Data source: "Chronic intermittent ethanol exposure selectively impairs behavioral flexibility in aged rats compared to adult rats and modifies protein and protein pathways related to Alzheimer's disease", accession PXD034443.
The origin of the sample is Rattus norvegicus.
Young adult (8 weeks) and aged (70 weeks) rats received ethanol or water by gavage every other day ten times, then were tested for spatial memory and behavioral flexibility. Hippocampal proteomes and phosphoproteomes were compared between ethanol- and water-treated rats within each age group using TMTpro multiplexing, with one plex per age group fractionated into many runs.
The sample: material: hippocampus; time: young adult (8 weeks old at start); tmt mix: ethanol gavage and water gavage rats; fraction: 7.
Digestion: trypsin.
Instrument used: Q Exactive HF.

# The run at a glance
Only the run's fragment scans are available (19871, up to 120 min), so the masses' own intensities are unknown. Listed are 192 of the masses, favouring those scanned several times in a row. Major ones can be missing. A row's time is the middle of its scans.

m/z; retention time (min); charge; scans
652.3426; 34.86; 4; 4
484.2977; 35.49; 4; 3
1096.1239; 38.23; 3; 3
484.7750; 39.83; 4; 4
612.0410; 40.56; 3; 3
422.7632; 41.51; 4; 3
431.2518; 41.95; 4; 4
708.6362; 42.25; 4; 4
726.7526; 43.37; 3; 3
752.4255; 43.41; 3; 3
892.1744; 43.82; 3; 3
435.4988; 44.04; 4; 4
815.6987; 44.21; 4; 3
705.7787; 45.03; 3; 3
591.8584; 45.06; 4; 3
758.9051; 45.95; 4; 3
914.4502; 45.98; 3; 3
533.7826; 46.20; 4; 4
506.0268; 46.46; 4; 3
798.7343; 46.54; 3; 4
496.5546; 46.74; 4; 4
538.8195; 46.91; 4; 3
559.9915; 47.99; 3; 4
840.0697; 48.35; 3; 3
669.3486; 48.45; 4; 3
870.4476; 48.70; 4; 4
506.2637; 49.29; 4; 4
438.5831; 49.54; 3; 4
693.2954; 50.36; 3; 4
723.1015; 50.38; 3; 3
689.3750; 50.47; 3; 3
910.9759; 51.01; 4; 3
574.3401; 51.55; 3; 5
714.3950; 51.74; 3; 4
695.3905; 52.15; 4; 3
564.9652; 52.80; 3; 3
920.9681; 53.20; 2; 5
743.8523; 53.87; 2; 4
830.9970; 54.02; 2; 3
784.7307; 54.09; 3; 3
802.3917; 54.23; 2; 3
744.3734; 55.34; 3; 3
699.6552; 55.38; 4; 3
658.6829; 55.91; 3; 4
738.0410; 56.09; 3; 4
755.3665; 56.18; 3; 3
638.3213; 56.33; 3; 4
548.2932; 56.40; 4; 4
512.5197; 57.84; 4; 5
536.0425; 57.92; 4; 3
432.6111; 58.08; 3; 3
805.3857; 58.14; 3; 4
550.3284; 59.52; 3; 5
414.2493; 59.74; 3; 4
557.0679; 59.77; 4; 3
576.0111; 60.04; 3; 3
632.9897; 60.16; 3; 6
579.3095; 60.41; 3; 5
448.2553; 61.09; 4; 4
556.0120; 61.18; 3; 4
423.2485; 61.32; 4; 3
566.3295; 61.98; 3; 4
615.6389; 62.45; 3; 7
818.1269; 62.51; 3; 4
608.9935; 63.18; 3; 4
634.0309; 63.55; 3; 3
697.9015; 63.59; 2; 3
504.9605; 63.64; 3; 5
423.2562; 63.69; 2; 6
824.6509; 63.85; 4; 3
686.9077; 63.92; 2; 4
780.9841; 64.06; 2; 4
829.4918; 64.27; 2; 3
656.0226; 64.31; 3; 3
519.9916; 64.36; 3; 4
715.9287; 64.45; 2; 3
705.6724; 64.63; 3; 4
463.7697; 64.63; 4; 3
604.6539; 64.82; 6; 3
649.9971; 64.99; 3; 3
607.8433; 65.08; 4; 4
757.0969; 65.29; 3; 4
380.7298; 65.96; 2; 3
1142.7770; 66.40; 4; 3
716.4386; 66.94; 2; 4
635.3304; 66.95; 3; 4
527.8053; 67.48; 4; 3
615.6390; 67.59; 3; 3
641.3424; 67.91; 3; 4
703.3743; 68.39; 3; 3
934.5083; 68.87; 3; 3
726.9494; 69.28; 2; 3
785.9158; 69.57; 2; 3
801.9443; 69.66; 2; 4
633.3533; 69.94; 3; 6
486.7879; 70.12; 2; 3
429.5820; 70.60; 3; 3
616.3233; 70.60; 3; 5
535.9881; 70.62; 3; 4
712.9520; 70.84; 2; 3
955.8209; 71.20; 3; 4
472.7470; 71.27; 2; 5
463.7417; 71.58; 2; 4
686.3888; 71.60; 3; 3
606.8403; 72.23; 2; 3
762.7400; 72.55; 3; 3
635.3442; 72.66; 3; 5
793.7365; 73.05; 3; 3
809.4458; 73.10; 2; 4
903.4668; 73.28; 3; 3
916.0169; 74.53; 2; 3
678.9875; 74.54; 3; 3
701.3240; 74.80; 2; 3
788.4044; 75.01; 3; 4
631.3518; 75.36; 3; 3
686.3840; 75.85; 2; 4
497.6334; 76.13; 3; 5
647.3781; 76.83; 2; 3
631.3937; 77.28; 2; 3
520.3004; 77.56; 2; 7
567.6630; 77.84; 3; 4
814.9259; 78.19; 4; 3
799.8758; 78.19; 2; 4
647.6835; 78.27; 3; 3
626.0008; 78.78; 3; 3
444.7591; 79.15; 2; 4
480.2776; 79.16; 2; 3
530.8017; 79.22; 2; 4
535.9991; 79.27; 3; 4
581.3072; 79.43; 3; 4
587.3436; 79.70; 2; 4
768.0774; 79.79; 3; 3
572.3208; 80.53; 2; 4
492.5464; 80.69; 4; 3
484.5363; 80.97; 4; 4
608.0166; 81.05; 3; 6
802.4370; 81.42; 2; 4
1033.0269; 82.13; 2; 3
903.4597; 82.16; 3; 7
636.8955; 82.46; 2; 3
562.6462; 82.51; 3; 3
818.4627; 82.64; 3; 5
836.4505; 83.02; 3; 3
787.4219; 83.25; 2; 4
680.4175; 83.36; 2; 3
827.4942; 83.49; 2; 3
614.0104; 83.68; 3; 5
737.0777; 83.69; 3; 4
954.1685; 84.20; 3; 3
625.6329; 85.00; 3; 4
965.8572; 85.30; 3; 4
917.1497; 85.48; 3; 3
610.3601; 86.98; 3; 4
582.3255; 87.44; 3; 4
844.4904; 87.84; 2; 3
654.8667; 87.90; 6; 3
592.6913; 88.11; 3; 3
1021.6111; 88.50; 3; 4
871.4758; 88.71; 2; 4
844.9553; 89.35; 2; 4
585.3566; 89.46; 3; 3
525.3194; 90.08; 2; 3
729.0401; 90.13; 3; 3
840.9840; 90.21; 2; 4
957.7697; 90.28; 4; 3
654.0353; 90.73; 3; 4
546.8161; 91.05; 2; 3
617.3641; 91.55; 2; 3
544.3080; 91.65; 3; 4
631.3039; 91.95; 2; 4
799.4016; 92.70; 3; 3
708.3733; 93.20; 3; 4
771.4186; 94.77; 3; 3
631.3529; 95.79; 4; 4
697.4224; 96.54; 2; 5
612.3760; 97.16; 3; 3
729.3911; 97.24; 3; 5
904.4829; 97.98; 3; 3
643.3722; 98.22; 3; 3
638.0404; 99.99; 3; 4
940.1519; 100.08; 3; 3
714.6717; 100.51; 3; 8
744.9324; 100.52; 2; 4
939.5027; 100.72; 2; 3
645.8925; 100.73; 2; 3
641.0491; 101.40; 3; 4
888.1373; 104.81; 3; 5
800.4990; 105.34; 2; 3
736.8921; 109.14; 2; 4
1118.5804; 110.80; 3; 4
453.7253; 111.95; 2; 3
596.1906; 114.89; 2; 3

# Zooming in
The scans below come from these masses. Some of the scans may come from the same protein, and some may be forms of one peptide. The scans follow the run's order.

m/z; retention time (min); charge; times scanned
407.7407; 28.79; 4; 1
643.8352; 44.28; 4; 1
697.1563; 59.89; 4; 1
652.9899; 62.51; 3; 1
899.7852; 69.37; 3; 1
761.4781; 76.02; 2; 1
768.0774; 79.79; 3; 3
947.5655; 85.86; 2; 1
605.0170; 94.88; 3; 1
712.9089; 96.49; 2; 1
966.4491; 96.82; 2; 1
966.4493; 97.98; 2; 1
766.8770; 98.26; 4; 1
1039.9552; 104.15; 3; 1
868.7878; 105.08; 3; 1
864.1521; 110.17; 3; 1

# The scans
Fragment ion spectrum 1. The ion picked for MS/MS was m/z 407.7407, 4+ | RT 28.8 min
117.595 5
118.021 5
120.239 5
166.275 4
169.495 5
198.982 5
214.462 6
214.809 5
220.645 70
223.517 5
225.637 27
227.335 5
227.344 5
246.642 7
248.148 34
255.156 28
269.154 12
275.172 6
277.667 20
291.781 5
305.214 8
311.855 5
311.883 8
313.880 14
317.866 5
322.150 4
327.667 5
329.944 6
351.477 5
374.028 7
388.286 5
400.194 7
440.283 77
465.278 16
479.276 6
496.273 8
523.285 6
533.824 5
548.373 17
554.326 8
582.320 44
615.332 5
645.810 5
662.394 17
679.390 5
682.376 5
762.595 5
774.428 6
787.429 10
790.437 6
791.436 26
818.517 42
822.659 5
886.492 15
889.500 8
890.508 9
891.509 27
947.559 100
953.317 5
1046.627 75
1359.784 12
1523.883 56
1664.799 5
Fragment assignments: y2 +PK[TMTpro] at 548.373; y4 +NR at 818.517; y5 +E at 947.559; y6 +V at 1046.627; b2 +[TMTpro]-NY at 582.320; y5-H2O²⁺ at 465.278; a2 at 554.326; internal-ENR at 400.194; whole tag at 305.214
Match: [TMTpro]-NYVENRPK[TMTpro] (prob. 0.90)
Source protein: Mitogen-activated protein kinase 10 (Mapk10, P49187) (or a close relative)

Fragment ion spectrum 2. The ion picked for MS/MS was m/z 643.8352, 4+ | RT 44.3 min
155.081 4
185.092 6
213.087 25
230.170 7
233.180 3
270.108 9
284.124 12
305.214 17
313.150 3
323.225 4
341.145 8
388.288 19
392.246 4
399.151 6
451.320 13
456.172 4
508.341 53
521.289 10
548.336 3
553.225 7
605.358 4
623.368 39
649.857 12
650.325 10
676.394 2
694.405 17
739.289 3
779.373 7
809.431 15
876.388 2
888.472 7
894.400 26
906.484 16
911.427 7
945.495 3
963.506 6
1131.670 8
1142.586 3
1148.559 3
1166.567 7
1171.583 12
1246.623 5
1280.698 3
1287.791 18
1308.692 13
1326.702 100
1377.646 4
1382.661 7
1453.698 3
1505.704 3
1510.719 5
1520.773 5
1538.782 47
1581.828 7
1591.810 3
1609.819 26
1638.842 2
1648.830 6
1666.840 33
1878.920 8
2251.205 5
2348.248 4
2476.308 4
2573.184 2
Fragment assignments: y1 +K[TMTpro] at 451.320; y2 +G at 508.341; y3 +D at 623.368; y4 +A at 694.405; y5 +D at 809.431; y6 +P at 906.484; y7 +G at 963.506; y10 +PDA at 1246.623; b1 +[TMTpro]-S at 392.246; b2 +E at 521.289; b3 +E at 650.325; b4 +E at 779.373; b5 +D at 894.400; b6 +K[TMTpro] at 1326.702; b8 +PD at 1538.782; b9 +A at 1609.819; b10 +G at 1666.840; b12 +PD at 1878.920; y3-H2O at 605.358; y4-H2O at 676.394; y6-H2O at 888.472; y7-H2O at 945.495; b5-H2O at 876.388; b6-H2O at 1308.692; b8-H2O at 1520.773; b9-H2O at 1591.810; b10-H2O at 1648.830; a9 at 1581.828; a10 at 1638.842; internal-GP at 155.081; internal-PD-CO at 185.092; internal-PD at 213.087; internal-GPD at 270.108; internal-PDA at 284.124; internal-PDAG at 341.145; internal-PDAD at 399.151; internal-PDADG at 456.172; internal-DK[TMTpro] at 548.336; internal-PDAGPD at 553.225; whole tag at 305.214
Match: [TMTpro]-SEEEDK[TMTpro]PDAGPDADGK[TMTpro] (prob. 0.99)
Source protein: A-kinase anchor protein 12 (Akap12, Q5QD51)

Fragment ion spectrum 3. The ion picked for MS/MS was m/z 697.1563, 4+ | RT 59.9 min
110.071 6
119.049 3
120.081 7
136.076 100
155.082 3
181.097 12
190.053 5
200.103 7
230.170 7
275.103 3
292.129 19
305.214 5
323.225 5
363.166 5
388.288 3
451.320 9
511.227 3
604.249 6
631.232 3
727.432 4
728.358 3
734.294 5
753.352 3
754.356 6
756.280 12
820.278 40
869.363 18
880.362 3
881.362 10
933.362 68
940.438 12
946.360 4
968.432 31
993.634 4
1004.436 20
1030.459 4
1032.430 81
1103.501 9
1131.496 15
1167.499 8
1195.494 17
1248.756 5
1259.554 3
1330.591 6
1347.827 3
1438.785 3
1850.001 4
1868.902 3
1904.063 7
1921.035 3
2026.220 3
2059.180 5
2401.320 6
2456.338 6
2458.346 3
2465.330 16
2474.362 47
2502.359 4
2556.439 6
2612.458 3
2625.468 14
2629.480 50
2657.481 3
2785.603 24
Fragment assignments: y1 +K[TMTpro] at 451.320; y3 +EF at 727.432; y9 at 1438.785; y14 at 1850.001; y15 +A at 1921.035; b4 at 993.634; b7 +PAS at 1248.756; b8 +V at 1347.827; b14 at 2059.180; precursor at 2785.603; immonium F at 120.081; whole tag at 305.214
Match: [TMTpro]-K[TMTpro]QAGPASVPLRTEDEFK[TMTpro] (prob. 0.90)
Source protein: Protein disulfide-isomerase A3 (Pdia3, P11598)

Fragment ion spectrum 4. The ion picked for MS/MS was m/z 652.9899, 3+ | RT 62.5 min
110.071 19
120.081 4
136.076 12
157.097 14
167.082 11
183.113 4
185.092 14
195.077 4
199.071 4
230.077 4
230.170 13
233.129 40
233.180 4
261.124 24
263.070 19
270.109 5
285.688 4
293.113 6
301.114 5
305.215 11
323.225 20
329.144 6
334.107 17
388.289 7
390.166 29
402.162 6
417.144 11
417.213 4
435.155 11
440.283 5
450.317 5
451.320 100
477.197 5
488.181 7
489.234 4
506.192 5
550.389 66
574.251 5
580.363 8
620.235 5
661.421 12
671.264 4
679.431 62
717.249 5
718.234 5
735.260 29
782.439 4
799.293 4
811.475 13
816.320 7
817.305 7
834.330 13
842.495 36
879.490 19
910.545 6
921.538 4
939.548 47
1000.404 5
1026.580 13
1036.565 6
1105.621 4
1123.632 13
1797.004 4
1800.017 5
Fragment assignments: y1 +K[TMTpro] at 451.320; y2 +V at 550.389; y3 +E at 679.431; y4 +Y at 842.495; y5 +P at 939.548; y6 +S at 1026.580; y7 +P at 1123.632; b2 +M[Oxidation]D at 263.070; b3 +A at 334.107; b4 +T at 435.155; b5 +A at 506.192; b6 +N at 620.235; b7 +D at 735.260; b8 +V at 834.330; y3-H2O at 661.421; y5-H2O at 921.538; y7-H2O at 1105.621; b2-CH4SO at 199.071; b3-CH4SO at 270.109; b4-H2O at 417.144; b5-H2O at 488.181; b7-CH4SO at 671.264; b7-H2O at 717.249; b7-NH3 at 718.234; b8-H2O at 816.320; b8-NH3 at 817.305; b10-H2O at 1000.404; internal-PS-CO at 157.097; internal-PS-H2O at 167.082; internal-PS at 185.092; internal-ND at 230.077; internal-PY-CO at 233.129; internal-PY at 261.124; internal-YE at 293.113; internal-AND at 301.114; internal-NDV at 329.144; internal-PYE at 390.166; internal-TAND at 402.162; internal-SPYE at 477.197; internal-PYEV at 489.234; internal-PSPYE at 574.251; immonium Y at 136.076; whole tag at 305.215
Match: M[Oxidation]DATANDVPSPYEVK[TMTpro] (prob. 0.99)
Source protein: Protein disulfide-isomerase A3 (Pdia3, P11598)

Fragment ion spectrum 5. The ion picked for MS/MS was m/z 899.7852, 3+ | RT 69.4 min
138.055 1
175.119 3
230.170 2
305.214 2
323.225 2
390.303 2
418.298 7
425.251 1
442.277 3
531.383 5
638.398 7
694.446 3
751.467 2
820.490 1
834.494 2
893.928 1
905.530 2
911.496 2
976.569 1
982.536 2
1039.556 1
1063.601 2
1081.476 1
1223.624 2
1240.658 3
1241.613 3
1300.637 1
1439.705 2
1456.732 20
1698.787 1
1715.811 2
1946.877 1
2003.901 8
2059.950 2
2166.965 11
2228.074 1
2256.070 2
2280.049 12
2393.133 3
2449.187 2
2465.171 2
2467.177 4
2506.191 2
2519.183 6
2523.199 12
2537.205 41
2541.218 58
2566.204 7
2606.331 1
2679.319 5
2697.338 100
Fragment assignments: y1 +R at 175.119; y4 +PLG at 442.277; y6 +PV at 638.398; y12 at 1240.658; y14 +SE at 1456.732; y17 +GSD at 1715.811; y18²⁺ +A at 893.928; y19 +C[Carbamidomethyl] at 1946.877; y20 +G at 2003.901; y21 +Y at 2166.965; y22 +L at 2280.049; b1 +[TMTpro]-L at 418.298; b2 +L at 531.383; b3 +Y at 694.446; b4 +G at 751.467; b5 +C[Carbamidomethyl] at 911.496; b6 +A at 982.536; b7 +G at 1039.556; b9 +SD at 1241.613; b17 at 2059.950; b19 +PV at 2256.070; y4-NH3 at 425.251; y8-NH3 at 834.494; y9-NH3 at 905.530; y10-NH3 at 976.569; y11-NH3 at 1063.601; y17-NH3 at 1698.787; b21-NH3 at 2449.187; b22-NH3 at 2506.191; a1 at 390.303; a19 at 2228.074; precursor at 2697.338; whole tag at 305.214
Match: [TMTpro]-LLYGC[Carbamidomethyl]AGSDSEC[Carbamidomethyl]SAAGRPVPLGR (prob. 0.99)
Source protein: Dishevelled-binding antagonist of beta-catenin 3 (Dact3, M0R4J7)

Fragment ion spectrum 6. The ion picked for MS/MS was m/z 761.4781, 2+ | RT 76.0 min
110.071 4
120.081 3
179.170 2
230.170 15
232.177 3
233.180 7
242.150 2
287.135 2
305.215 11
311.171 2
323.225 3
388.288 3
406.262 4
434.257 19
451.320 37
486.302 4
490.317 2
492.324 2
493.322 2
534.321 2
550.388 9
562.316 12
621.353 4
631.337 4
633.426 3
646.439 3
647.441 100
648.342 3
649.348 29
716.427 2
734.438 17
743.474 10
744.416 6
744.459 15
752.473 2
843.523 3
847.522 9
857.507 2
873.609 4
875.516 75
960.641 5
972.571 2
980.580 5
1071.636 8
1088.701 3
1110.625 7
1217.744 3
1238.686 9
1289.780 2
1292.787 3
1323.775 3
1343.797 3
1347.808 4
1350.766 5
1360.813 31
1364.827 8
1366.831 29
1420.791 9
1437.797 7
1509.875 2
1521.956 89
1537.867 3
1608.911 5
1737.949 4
Fragment assignments: y1 +K[TMTpro] at 451.320; y2 +V at 550.388; y3 +P at 647.441; y5 +LL at 873.609; y6 +S at 960.641; y7 +Q at 1088.701; b1 +[TMTpro]-E at 434.257; b2 +Q at 562.316; b3 +S at 649.348; b5 +LL at 875.516; b6 +P at 972.571; b7 +V at 1071.636; b3-H2O at 631.337; b4-H2O at 744.416; b5-H2O at 857.507; a1 at 406.262; a2 at 534.321; a3 at 621.353; a5 at 847.522; precursor-H2O²⁺ at 752.473; precursor at 1521.956; whole tag at 305.215
Match: [TMTpro]-EQSLLPVK[TMTpro] (prob. 0.99)
Source protein: Phosphatidylinositol-3,5-bisphosphate 3-phosphatase MTMR6 (Mtmr6, A0A0G2JXT6)

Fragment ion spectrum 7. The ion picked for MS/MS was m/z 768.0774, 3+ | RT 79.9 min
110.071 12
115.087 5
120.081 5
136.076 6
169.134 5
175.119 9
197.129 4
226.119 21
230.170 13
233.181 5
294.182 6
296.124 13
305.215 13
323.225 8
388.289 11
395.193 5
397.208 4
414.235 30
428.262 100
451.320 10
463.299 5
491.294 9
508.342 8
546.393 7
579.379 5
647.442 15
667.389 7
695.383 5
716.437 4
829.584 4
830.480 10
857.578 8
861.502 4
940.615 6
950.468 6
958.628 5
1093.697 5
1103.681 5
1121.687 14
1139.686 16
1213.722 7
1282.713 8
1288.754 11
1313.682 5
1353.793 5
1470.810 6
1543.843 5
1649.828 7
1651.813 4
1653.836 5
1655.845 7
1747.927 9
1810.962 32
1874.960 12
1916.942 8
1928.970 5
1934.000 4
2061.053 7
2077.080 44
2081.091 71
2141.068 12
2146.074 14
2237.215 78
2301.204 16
Fragment assignments: y1 +R at 175.119; y4 +PVG at 428.262; y9 at 1288.754; b1 +[TMTpro]-W at 491.294; b3 +GF at 695.383; b11 at 1874.960; y12-CH4SO at 1543.843; y14-CH4SO at 1747.927; b6-CH4SO at 950.468; b11-CH4SO at 1810.962; a1 at 463.299; a3 at 667.389; immonium F at 120.081; whole tag at 305.215
Match: [TMTpro]-WGFGM[Oxidation]DEALK[TMTpro]DPVGR (prob. 0.90)
Source protein: Regulator of G-protein signaling 7 (Rgs7, P49803)

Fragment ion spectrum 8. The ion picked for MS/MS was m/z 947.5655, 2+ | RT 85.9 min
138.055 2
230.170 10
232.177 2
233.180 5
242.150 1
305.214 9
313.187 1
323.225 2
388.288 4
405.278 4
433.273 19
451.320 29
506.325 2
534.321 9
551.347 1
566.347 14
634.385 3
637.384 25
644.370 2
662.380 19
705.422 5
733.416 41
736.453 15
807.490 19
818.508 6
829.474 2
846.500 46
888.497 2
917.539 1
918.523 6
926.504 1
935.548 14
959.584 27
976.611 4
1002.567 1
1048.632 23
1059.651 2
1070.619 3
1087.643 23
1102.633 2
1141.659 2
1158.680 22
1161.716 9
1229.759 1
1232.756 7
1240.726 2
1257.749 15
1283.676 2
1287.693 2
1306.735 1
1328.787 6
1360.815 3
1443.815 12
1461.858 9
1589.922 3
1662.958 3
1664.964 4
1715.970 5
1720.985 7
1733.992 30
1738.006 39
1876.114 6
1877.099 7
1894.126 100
Fragment assignments: y1 +K[TMTpro] at 451.320; y2 +D at 566.347; y3 +A at 637.384; y4 +V at 736.453; y5 +A at 807.490; y6 +Q at 935.548; y7 +L at 1048.632; y8 +I at 1161.716; y9 +A at 1232.756; y10 +Q at 1360.815; y11 +T at 1461.858; b1 +[TMTpro]-Q at 433.273; b2 +T at 534.321; b3 +Q at 662.380; b4 +A at 733.416; b5 +I at 846.500; b6 +L at 959.584; b7 +Q at 1087.643; b8 +A at 1158.680; b9 +V at 1257.749; b10 +A at 1328.787; b11 +D at 1443.815; y6-H2O at 917.539; y6-NH3 at 918.523; b3-H2O at 644.370; b5-NH3 at 829.474; b7-NH3 at 1070.619; b8-NH3 at 1141.659; b9-NH3 at 1240.726; a1 at 405.278; a2 at 506.325; a3 at 634.385; a4 at 705.422; a5 at 818.508; a7 at 1059.651; a9 at 1229.759; precursor at 1894.126; internal-LQ at 242.150; internal-QAI at 313.187; whole tag at 305.214
Match: [TMTpro]-QTQAILQAVADK[TMTpro] (prob. 0.99)
Source protein: A-kinase anchor protein 12 (Akap12, Q5QD51)

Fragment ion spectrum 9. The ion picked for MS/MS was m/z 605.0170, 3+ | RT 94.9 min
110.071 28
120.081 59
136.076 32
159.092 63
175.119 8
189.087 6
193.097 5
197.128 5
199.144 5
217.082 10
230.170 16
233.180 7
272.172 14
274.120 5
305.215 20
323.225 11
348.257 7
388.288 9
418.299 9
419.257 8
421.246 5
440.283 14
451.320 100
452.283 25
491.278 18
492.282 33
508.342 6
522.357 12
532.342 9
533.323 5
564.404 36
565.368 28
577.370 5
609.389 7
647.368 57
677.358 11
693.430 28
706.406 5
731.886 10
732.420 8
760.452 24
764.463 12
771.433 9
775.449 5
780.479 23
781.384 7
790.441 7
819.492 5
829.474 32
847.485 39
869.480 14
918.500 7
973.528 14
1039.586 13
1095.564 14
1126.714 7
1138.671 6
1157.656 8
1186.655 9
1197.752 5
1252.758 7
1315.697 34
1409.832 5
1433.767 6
Fragment assignments: y1 +K[TMTpro] at 451.320; y2 +L at 564.404; y4 +SE at 780.479; b1 +[TMTpro]-N at 419.257; b2 +L at 532.342; b3 +D at 647.368; b4 +L at 760.452; b5 +S at 847.485; b5-H2O at 829.474; a5 at 819.492; immonium W at 159.092; whole tag at 305.215
Match: [TMTpro]-NLDLSWSELK[TMTpro] (prob. 0.99)
Source protein: Nucleoporin 160 (Nup160, D3ZBL6)

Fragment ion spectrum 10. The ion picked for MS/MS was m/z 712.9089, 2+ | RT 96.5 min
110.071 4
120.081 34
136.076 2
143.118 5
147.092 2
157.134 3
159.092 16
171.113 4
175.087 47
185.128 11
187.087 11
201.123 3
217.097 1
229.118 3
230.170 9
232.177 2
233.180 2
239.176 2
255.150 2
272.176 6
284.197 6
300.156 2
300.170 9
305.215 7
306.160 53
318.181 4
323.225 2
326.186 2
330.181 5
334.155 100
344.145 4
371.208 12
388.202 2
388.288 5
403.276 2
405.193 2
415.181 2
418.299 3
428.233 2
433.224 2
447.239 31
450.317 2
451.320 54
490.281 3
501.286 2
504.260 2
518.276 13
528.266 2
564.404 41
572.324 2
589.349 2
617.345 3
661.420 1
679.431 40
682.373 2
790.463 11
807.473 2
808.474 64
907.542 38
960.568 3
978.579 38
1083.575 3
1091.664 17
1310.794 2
Fragment assignments: y1 +K[TMTpro] at 451.320; y2 +L at 564.404; y3 +D at 679.431; y4 +E at 808.474; y5 +V at 907.542; y6 +A at 978.579; y7 +L at 1091.664; b2 +FW at 334.155; b3 +L at 447.239; b4 +A at 518.276; b5 +V at 617.345; y3-H2O at 661.420; y4-H2O at 790.463; y6-H2O at 960.568; a2 at 306.160; a4 at 490.281; a5 at 589.349; internal-AV-CO at 143.118; internal-LA-CO at 157.134; internal-AV at 171.113; internal-LA at 185.128; internal-VE-CO at 201.123; internal-VE at 229.118; internal-WL-CO at 272.176; internal-LAV at 284.197; internal-AVE at 300.156; internal-WL at 300.170; internal-VED at 344.145; internal-WLA at 371.208; internal-AVED at 415.181; immonium F at 120.081; immonium W at 159.092; whole tag at 305.215
Match: FWLAVEDLK[TMTpro] (prob. 0.99)
Source protein: Regulator of G-protein signaling 7 (Rgs7, P49803)

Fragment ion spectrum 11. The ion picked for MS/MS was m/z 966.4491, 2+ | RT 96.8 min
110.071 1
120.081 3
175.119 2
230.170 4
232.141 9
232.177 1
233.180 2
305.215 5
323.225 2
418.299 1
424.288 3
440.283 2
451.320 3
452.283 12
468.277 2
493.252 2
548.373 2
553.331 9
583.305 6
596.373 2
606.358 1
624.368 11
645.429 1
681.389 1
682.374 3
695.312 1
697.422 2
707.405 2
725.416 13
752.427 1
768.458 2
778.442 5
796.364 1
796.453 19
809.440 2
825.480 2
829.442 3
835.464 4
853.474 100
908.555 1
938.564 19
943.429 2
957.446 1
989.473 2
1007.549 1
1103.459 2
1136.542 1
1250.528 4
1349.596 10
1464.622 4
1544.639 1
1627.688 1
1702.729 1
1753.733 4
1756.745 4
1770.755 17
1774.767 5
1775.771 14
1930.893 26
Fragment assignments: y1 +R at 175.119; y2 +G at 232.141; y4 +FN at 493.252; y6 +SN[Deamidated] at 695.312; y7 +T at 796.364; y8 +F at 943.429; y9 +C[Carbamidomethyl] at 1103.459; y10 +F at 1250.528; y11 +V at 1349.596; y12 +D at 1464.622; b1 +[TMTpro]-Y at 468.277; b2 +D at 583.305; b3 +V at 682.374; b4 +F at 829.442; b5 +C[Carbamidomethyl] at 989.473; b6 +F at 1136.542; a1 at 440.283; precursor-H2O²⁺ at 957.446; immonium F at 120.081; whole tag at 305.215
Match: [TMTpro]-YDVFC[Carbamidomethyl]FTSN[Deamidated]FNGR (prob. 0.75); or [TMTpro]-YDVFC[Carbamidomethyl]FTSNFN[Deamidated]GR (prob. 0.10); or anything else (prob. 0.15)
Localization is not certain.
Source protein: Hyaluronan and proteoglycan link protein 1 (Hapln1, P03994)

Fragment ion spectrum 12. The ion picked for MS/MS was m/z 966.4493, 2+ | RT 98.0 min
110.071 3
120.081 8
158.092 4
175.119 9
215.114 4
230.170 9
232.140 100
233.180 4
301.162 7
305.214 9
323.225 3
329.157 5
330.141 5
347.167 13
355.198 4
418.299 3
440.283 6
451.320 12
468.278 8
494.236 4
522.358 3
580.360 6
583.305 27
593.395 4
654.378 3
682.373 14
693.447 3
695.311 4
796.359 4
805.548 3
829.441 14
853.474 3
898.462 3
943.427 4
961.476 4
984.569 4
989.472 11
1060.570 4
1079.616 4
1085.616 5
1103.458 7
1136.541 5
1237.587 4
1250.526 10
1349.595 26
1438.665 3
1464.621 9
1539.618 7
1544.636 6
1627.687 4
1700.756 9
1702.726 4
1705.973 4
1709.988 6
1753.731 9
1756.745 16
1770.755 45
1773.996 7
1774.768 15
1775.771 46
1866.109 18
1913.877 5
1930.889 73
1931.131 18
Fragment assignments: y1 +R at 175.119; y2 +G at 232.140; y3 +N[Deamidated] at 347.167; y4 +F at 494.236; y6 +SN at 695.311; y7 +T at 796.359; y8 +F at 943.427; y9 +C[Carbamidomethyl] at 1103.458; y10 +F at 1250.526; y11 +V at 1349.595; y12 +D at 1464.621; b1 +[TMTpro]-Y at 468.278; b2 +D at 583.305; b3 +V at 682.373; b4 +F at 829.441; b5 +C[Carbamidomethyl] at 989.472; b6 +F at 1136.541; b7 +T at 1237.587; b9 +SN at 1438.665; b11 +FN[Deamidated] at 1700.756; y1-NH3 at 158.092; y2-NH3 at 215.114; y3-H2O at 329.157; y3-NH3 at 330.141; a1 at 440.283; a3 at 654.378; a5 at 961.476; immonium F at 120.081; whole tag at 305.214
Match: [TMTpro]-YDVFC[Carbamidomethyl]FTSNFN[Deamidated]GR (prob. 0.99)
Source protein: Hyaluronan and proteoglycan link protein 1 (Hapln1, P03994)

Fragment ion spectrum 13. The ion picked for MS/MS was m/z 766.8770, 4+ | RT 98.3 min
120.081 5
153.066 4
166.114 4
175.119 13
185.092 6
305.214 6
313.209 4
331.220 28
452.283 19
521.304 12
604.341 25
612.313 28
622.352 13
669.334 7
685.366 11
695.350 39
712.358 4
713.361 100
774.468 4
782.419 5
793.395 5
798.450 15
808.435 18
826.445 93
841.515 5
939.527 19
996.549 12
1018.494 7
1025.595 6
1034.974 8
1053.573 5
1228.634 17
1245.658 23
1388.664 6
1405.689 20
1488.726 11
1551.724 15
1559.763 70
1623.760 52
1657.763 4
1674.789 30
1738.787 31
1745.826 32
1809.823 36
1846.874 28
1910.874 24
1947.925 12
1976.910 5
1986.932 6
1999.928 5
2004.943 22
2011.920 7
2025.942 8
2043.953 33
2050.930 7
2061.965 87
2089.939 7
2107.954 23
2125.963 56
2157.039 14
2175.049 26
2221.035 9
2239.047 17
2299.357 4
Fragment assignments: y1 +R at 175.119; y2 +R at 331.220; y2²⁺ at 166.114; y6 at 793.395; y10 at 1245.658; y11 +C[Carbamidomethyl] at 1405.689; y13 +AM[Oxidation] at 1623.760; y14 +D at 1738.787; y15 +A at 1809.823; y16 +T at 1910.874; y17 +T at 2011.920; y18²⁺ +G at 1034.974; y19 +G at 2125.963; y20 +L at 2239.047; b1 +[TMTpro]-F at 452.283; b2 +C[Carbamidomethyl] at 612.313; b3 +T at 713.361; b4 +L at 826.445; b5 +L at 939.527; b6 +G at 996.549; b7 +G at 1053.573; y2-H2O at 313.209; y8-NH3 at 1018.494; y10-NH3 at 1228.634; y11-NH3 at 1388.664; y12-CH4SO at 1488.726; y13-CH4SO at 1559.763; y14-CH4SO at 1674.789; y15-CH4SO at 1745.826; y16-CH4SO at 1846.874; y17-CH4SO at 1947.925; y18-CH4SO at 2004.943; y18-H2O at 2050.930; y19-CH4SO at 2061.965; y19-H2O at 2107.954; y20-CH4SO at 2175.049; y20-H2O at 2221.035; b3-H2O at 695.350; b4-H2O at 808.435; a3 at 685.366; a4 at 798.450; immonium F at 120.081; whole tag at 305.214
Match: [TMTpro]-FC[Carbamidomethyl]TLLGGTTADAM[Oxidation]C[Carbamidomethyl]PILEFEADRR (prob. 0.99)
Source protein: ATPase H+ transporting V0 subunit D1 (Atp6v0d1, F7FFW7)

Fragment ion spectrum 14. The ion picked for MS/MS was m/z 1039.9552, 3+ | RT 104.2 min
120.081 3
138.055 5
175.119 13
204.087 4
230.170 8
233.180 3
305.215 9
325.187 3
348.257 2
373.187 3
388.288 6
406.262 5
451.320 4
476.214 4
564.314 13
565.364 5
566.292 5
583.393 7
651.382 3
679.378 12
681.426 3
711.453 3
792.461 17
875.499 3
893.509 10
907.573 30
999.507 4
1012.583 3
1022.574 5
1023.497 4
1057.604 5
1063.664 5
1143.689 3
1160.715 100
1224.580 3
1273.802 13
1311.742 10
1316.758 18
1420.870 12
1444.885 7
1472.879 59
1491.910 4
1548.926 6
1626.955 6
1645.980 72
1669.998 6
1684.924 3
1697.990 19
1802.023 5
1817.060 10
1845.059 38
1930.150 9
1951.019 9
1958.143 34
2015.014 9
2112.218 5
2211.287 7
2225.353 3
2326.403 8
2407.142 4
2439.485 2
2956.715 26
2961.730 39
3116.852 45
Fragment assignments: y1 +R at 175.119; y5 at 583.393; y6 +Q at 711.453; y8 +PV at 907.573; y10 +GV at 1063.664; y11 +P at 1160.715; y12 +I at 1273.802; y13 +F at 1420.870; y14 +A at 1491.910; y15 +G at 1548.926; y16 +P at 1645.980; y18 +FK[TMTpro] at 2225.353; y19 +T at 2326.403; y20 +I at 2439.485; b1 +[TMTpro]-T at 406.262; b2 +C[Carbamidomethyl] at 566.292; b3 +L at 679.378; b4 +I at 792.461; b5 +T at 893.509; b7 +FK[TMTpro] at 1472.879; b9 +PG at 1626.955; b10 +A at 1697.990; b11 +F at 1845.059; b12 +I at 1958.143; b14 +PG at 2112.218; b15 +V at 2211.287; b19²⁺ at 1316.758; y11-NH3 at 1143.689; b5-H2O at 875.499; b6-H2O at 1022.574; a3 at 651.382; a7 at 1444.885; a10 at 1669.998; a11 at 1817.060; a12 at 1930.150; internal-PVQ at 325.187; internal-PGAF at 373.187; internal-TFK[TMTpro] at 681.426; immonium F at 120.081; whole tag at 305.215
Match: [TMTpro]-TC[Carbamidomethyl]LITFK[TMTpro]PGAFIPGVPVQPVVLR (prob. 0.99)
Source protein: Lysophosphatidylcholine acyltransferase 1 (Lpcat1, Q1HAQ0)

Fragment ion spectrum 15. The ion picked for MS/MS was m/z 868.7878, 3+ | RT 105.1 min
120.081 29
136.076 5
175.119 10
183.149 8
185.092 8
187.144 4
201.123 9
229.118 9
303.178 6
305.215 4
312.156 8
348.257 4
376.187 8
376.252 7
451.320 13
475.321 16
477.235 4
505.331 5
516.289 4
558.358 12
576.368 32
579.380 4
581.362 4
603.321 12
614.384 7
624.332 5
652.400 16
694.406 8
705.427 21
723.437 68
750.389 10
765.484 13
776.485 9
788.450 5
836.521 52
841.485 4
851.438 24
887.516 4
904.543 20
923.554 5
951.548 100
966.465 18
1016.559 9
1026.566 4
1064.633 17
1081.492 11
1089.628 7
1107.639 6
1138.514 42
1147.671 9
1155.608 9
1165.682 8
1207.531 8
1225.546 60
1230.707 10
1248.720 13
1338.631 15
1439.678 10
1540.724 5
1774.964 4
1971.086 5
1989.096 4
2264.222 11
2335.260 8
Fragment assignments: y1 +R at 175.119; y2 +Q at 303.178; y4 +NV at 516.289; y5 +S at 603.321; y6 +F at 750.389; y7 +T at 851.438; y8 +D at 966.465; y9 +D at 1081.492; y10 +G at 1138.514; y11 +S at 1225.546; y12 +L at 1338.631; y13 +T at 1439.678; y14 +T at 1540.724; b1 +[TMTpro]-A at 376.252; b2 +V at 475.321; b3 +T at 576.368; b4 +F at 723.437; b5 +I at 836.521; b6 +D at 951.548; b7 +L at 1064.633; b8 +T at 1165.682; y11-H2O at 1207.531; b3-H2O at 558.358; b4-H2O at 705.427; b8-H2O at 1147.671; b9-H2O at 1248.720; a1 at 348.257; a6 at 923.554; internal-VT at 201.123; internal-ID at 229.118; internal-FID at 376.187; internal-TFID at 477.235; immonium F at 120.081; whole tag at 305.215
Match: [TMTpro]-AVTFIDLTTLSGDDTFSNVQR (prob. 0.99)
Source protein: deoxyribose-phosphate aldolase (Dera, F1M1H0)

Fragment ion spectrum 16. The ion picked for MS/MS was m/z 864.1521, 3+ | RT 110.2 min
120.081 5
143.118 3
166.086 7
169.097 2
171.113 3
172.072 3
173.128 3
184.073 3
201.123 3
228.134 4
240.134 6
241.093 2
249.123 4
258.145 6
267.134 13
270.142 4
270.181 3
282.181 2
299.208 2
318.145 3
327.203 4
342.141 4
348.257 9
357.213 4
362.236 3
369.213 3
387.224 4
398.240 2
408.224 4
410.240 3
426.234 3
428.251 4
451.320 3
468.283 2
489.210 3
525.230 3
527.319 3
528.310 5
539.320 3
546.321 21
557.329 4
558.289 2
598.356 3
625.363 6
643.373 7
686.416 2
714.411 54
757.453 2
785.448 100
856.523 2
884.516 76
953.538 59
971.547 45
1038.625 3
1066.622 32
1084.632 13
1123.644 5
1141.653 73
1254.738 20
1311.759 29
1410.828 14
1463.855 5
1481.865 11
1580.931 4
Fragment assignments: y1 +F at 166.086; y2 +T at 267.134; y5 +NGS at 525.230; b1 +[TMTpro]-G at 362.236; b3 +PS at 546.321; b4 +P at 643.373; b5 +A at 714.411; b6 +A at 785.448; b7 +V at 884.516; b8 +S at 971.547; b9 +L at 1084.632; b10 +G at 1141.653; b11 +L at 1254.738; b12 +G at 1311.759; b13 +V at 1410.828; b14 +A at 1481.865; b15 +V at 1580.931; y2-H2O at 249.123; b3-H2O at 528.310; b4-H2O at 625.363; b8-H2O at 953.538; b9-H2O at 1066.622; b10-H2O at 1123.644; b14-H2O at 1463.855; a5 at 686.416; a6 at 757.453; a7 at 856.523; internal-AV-CO at 143.118; internal-PA at 169.097; internal-AV at 171.113; internal-NG at 172.072; internal-SL-CO at 173.128; internal-SL at 201.123; internal-GLG at 228.134; internal-PAA at 240.134; internal-AVS at 258.145; internal-LGV at 270.181; internal-LVN at 327.203; internal-VSLG at 357.213; internal-VSSL at 387.224; internal-PAAVS at 426.234; internal-PAAVSL at 539.320; immonium F at 120.081
Match: [TMTpro]-GPSPAAVSLGLGVAVVSSLVNGSTF (prob. 0.99)
Source protein: NIPA magnesium transporter 1 (Nipa1, A0ABK0LT49)

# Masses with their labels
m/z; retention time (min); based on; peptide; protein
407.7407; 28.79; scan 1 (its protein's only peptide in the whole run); [TMTpro]-NYVENRPK[TMTpro]; Mapk10 (or a close relative) (rests on one peptide)
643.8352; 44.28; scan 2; [TMTpro]-SEEEDK[TMTpro]PDAGPDADGK[TMTpro]; Akap12
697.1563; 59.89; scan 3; [TMTpro]-K[TMTpro]QAGPASVPLRTEDEFK[TMTpro]; Pdia3
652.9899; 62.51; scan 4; M[Oxidation]DATANDVPSPYEVK[TMTpro]; Pdia3
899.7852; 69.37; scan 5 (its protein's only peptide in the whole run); [TMTpro]-LLYGC[Carbamidomethyl]AGSDSEC[Carbamidomethyl]SAAGRPVPLGR; Dact3 (rests on one peptide)
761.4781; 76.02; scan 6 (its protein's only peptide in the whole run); [TMTpro]-EQSLLPVK[TMTpro]; Mtmr6 (rests on one peptide)
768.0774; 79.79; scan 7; [TMTpro]-WGFGM[Oxidation]DEALK[TMTpro]DPVGR; Rgs7
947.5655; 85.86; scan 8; [TMTpro]-QTQAILQAVADK[TMTpro]; Akap12
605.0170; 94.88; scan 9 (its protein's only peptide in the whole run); [TMTpro]-NLDLSWSELK[TMTpro]; Nup160 (rests on one peptide)
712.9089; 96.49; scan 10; FWLAVEDLK[TMTpro]; Rgs7
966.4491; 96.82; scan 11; [TMTpro]-YDVFC[Carbamidomethyl]FTSN[Deamidated]FNGR (site uncertain); Hapln1
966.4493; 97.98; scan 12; [TMTpro]-YDVFC[Carbamidomethyl]FTSNFN[Deamidated]GR; Hapln1
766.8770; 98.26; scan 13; [TMTpro]-FC[Carbamidomethyl]TLLGGTTADAM[Oxidation]C[Carbamidomethyl]PILEFEADRR; Atp6v0d1
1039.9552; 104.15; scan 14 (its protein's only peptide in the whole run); [TMTpro]-TC[Carbamidomethyl]LITFK[TMTpro]PGAFIPGVPVQPVVLR; Lpcat1 (rests on one peptide)
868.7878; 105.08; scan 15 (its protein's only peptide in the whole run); [TMTpro]-AVTFIDLTTLSGDDTFSNVQR; Dera (rests on one peptide)
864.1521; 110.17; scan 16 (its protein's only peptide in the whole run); [TMTpro]-GPSPAAVSLGLGVAVVSSLVNGSTF; Nipa1 (rests on one peptide)

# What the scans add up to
- Scans 2 and 8: 2 peptides of A-kinase anchor protein 12 (Akap12, Q5QD51). These scans cover residues 1017-1028 and 1466-1481 of its 1687 residues.
- Scans 3 and 4: 2 peptides of Protein disulfide-isomerase A3 (Pdia3, P11598). These scans cover residues 130-146 and 434-448 of its 505 residues.
- Scans 7 and 10: 2 peptides of Regulator of G-protein signaling 7 (Rgs7, P49803). These scans cover residues 330-344 and 362-370 of its 477 residues.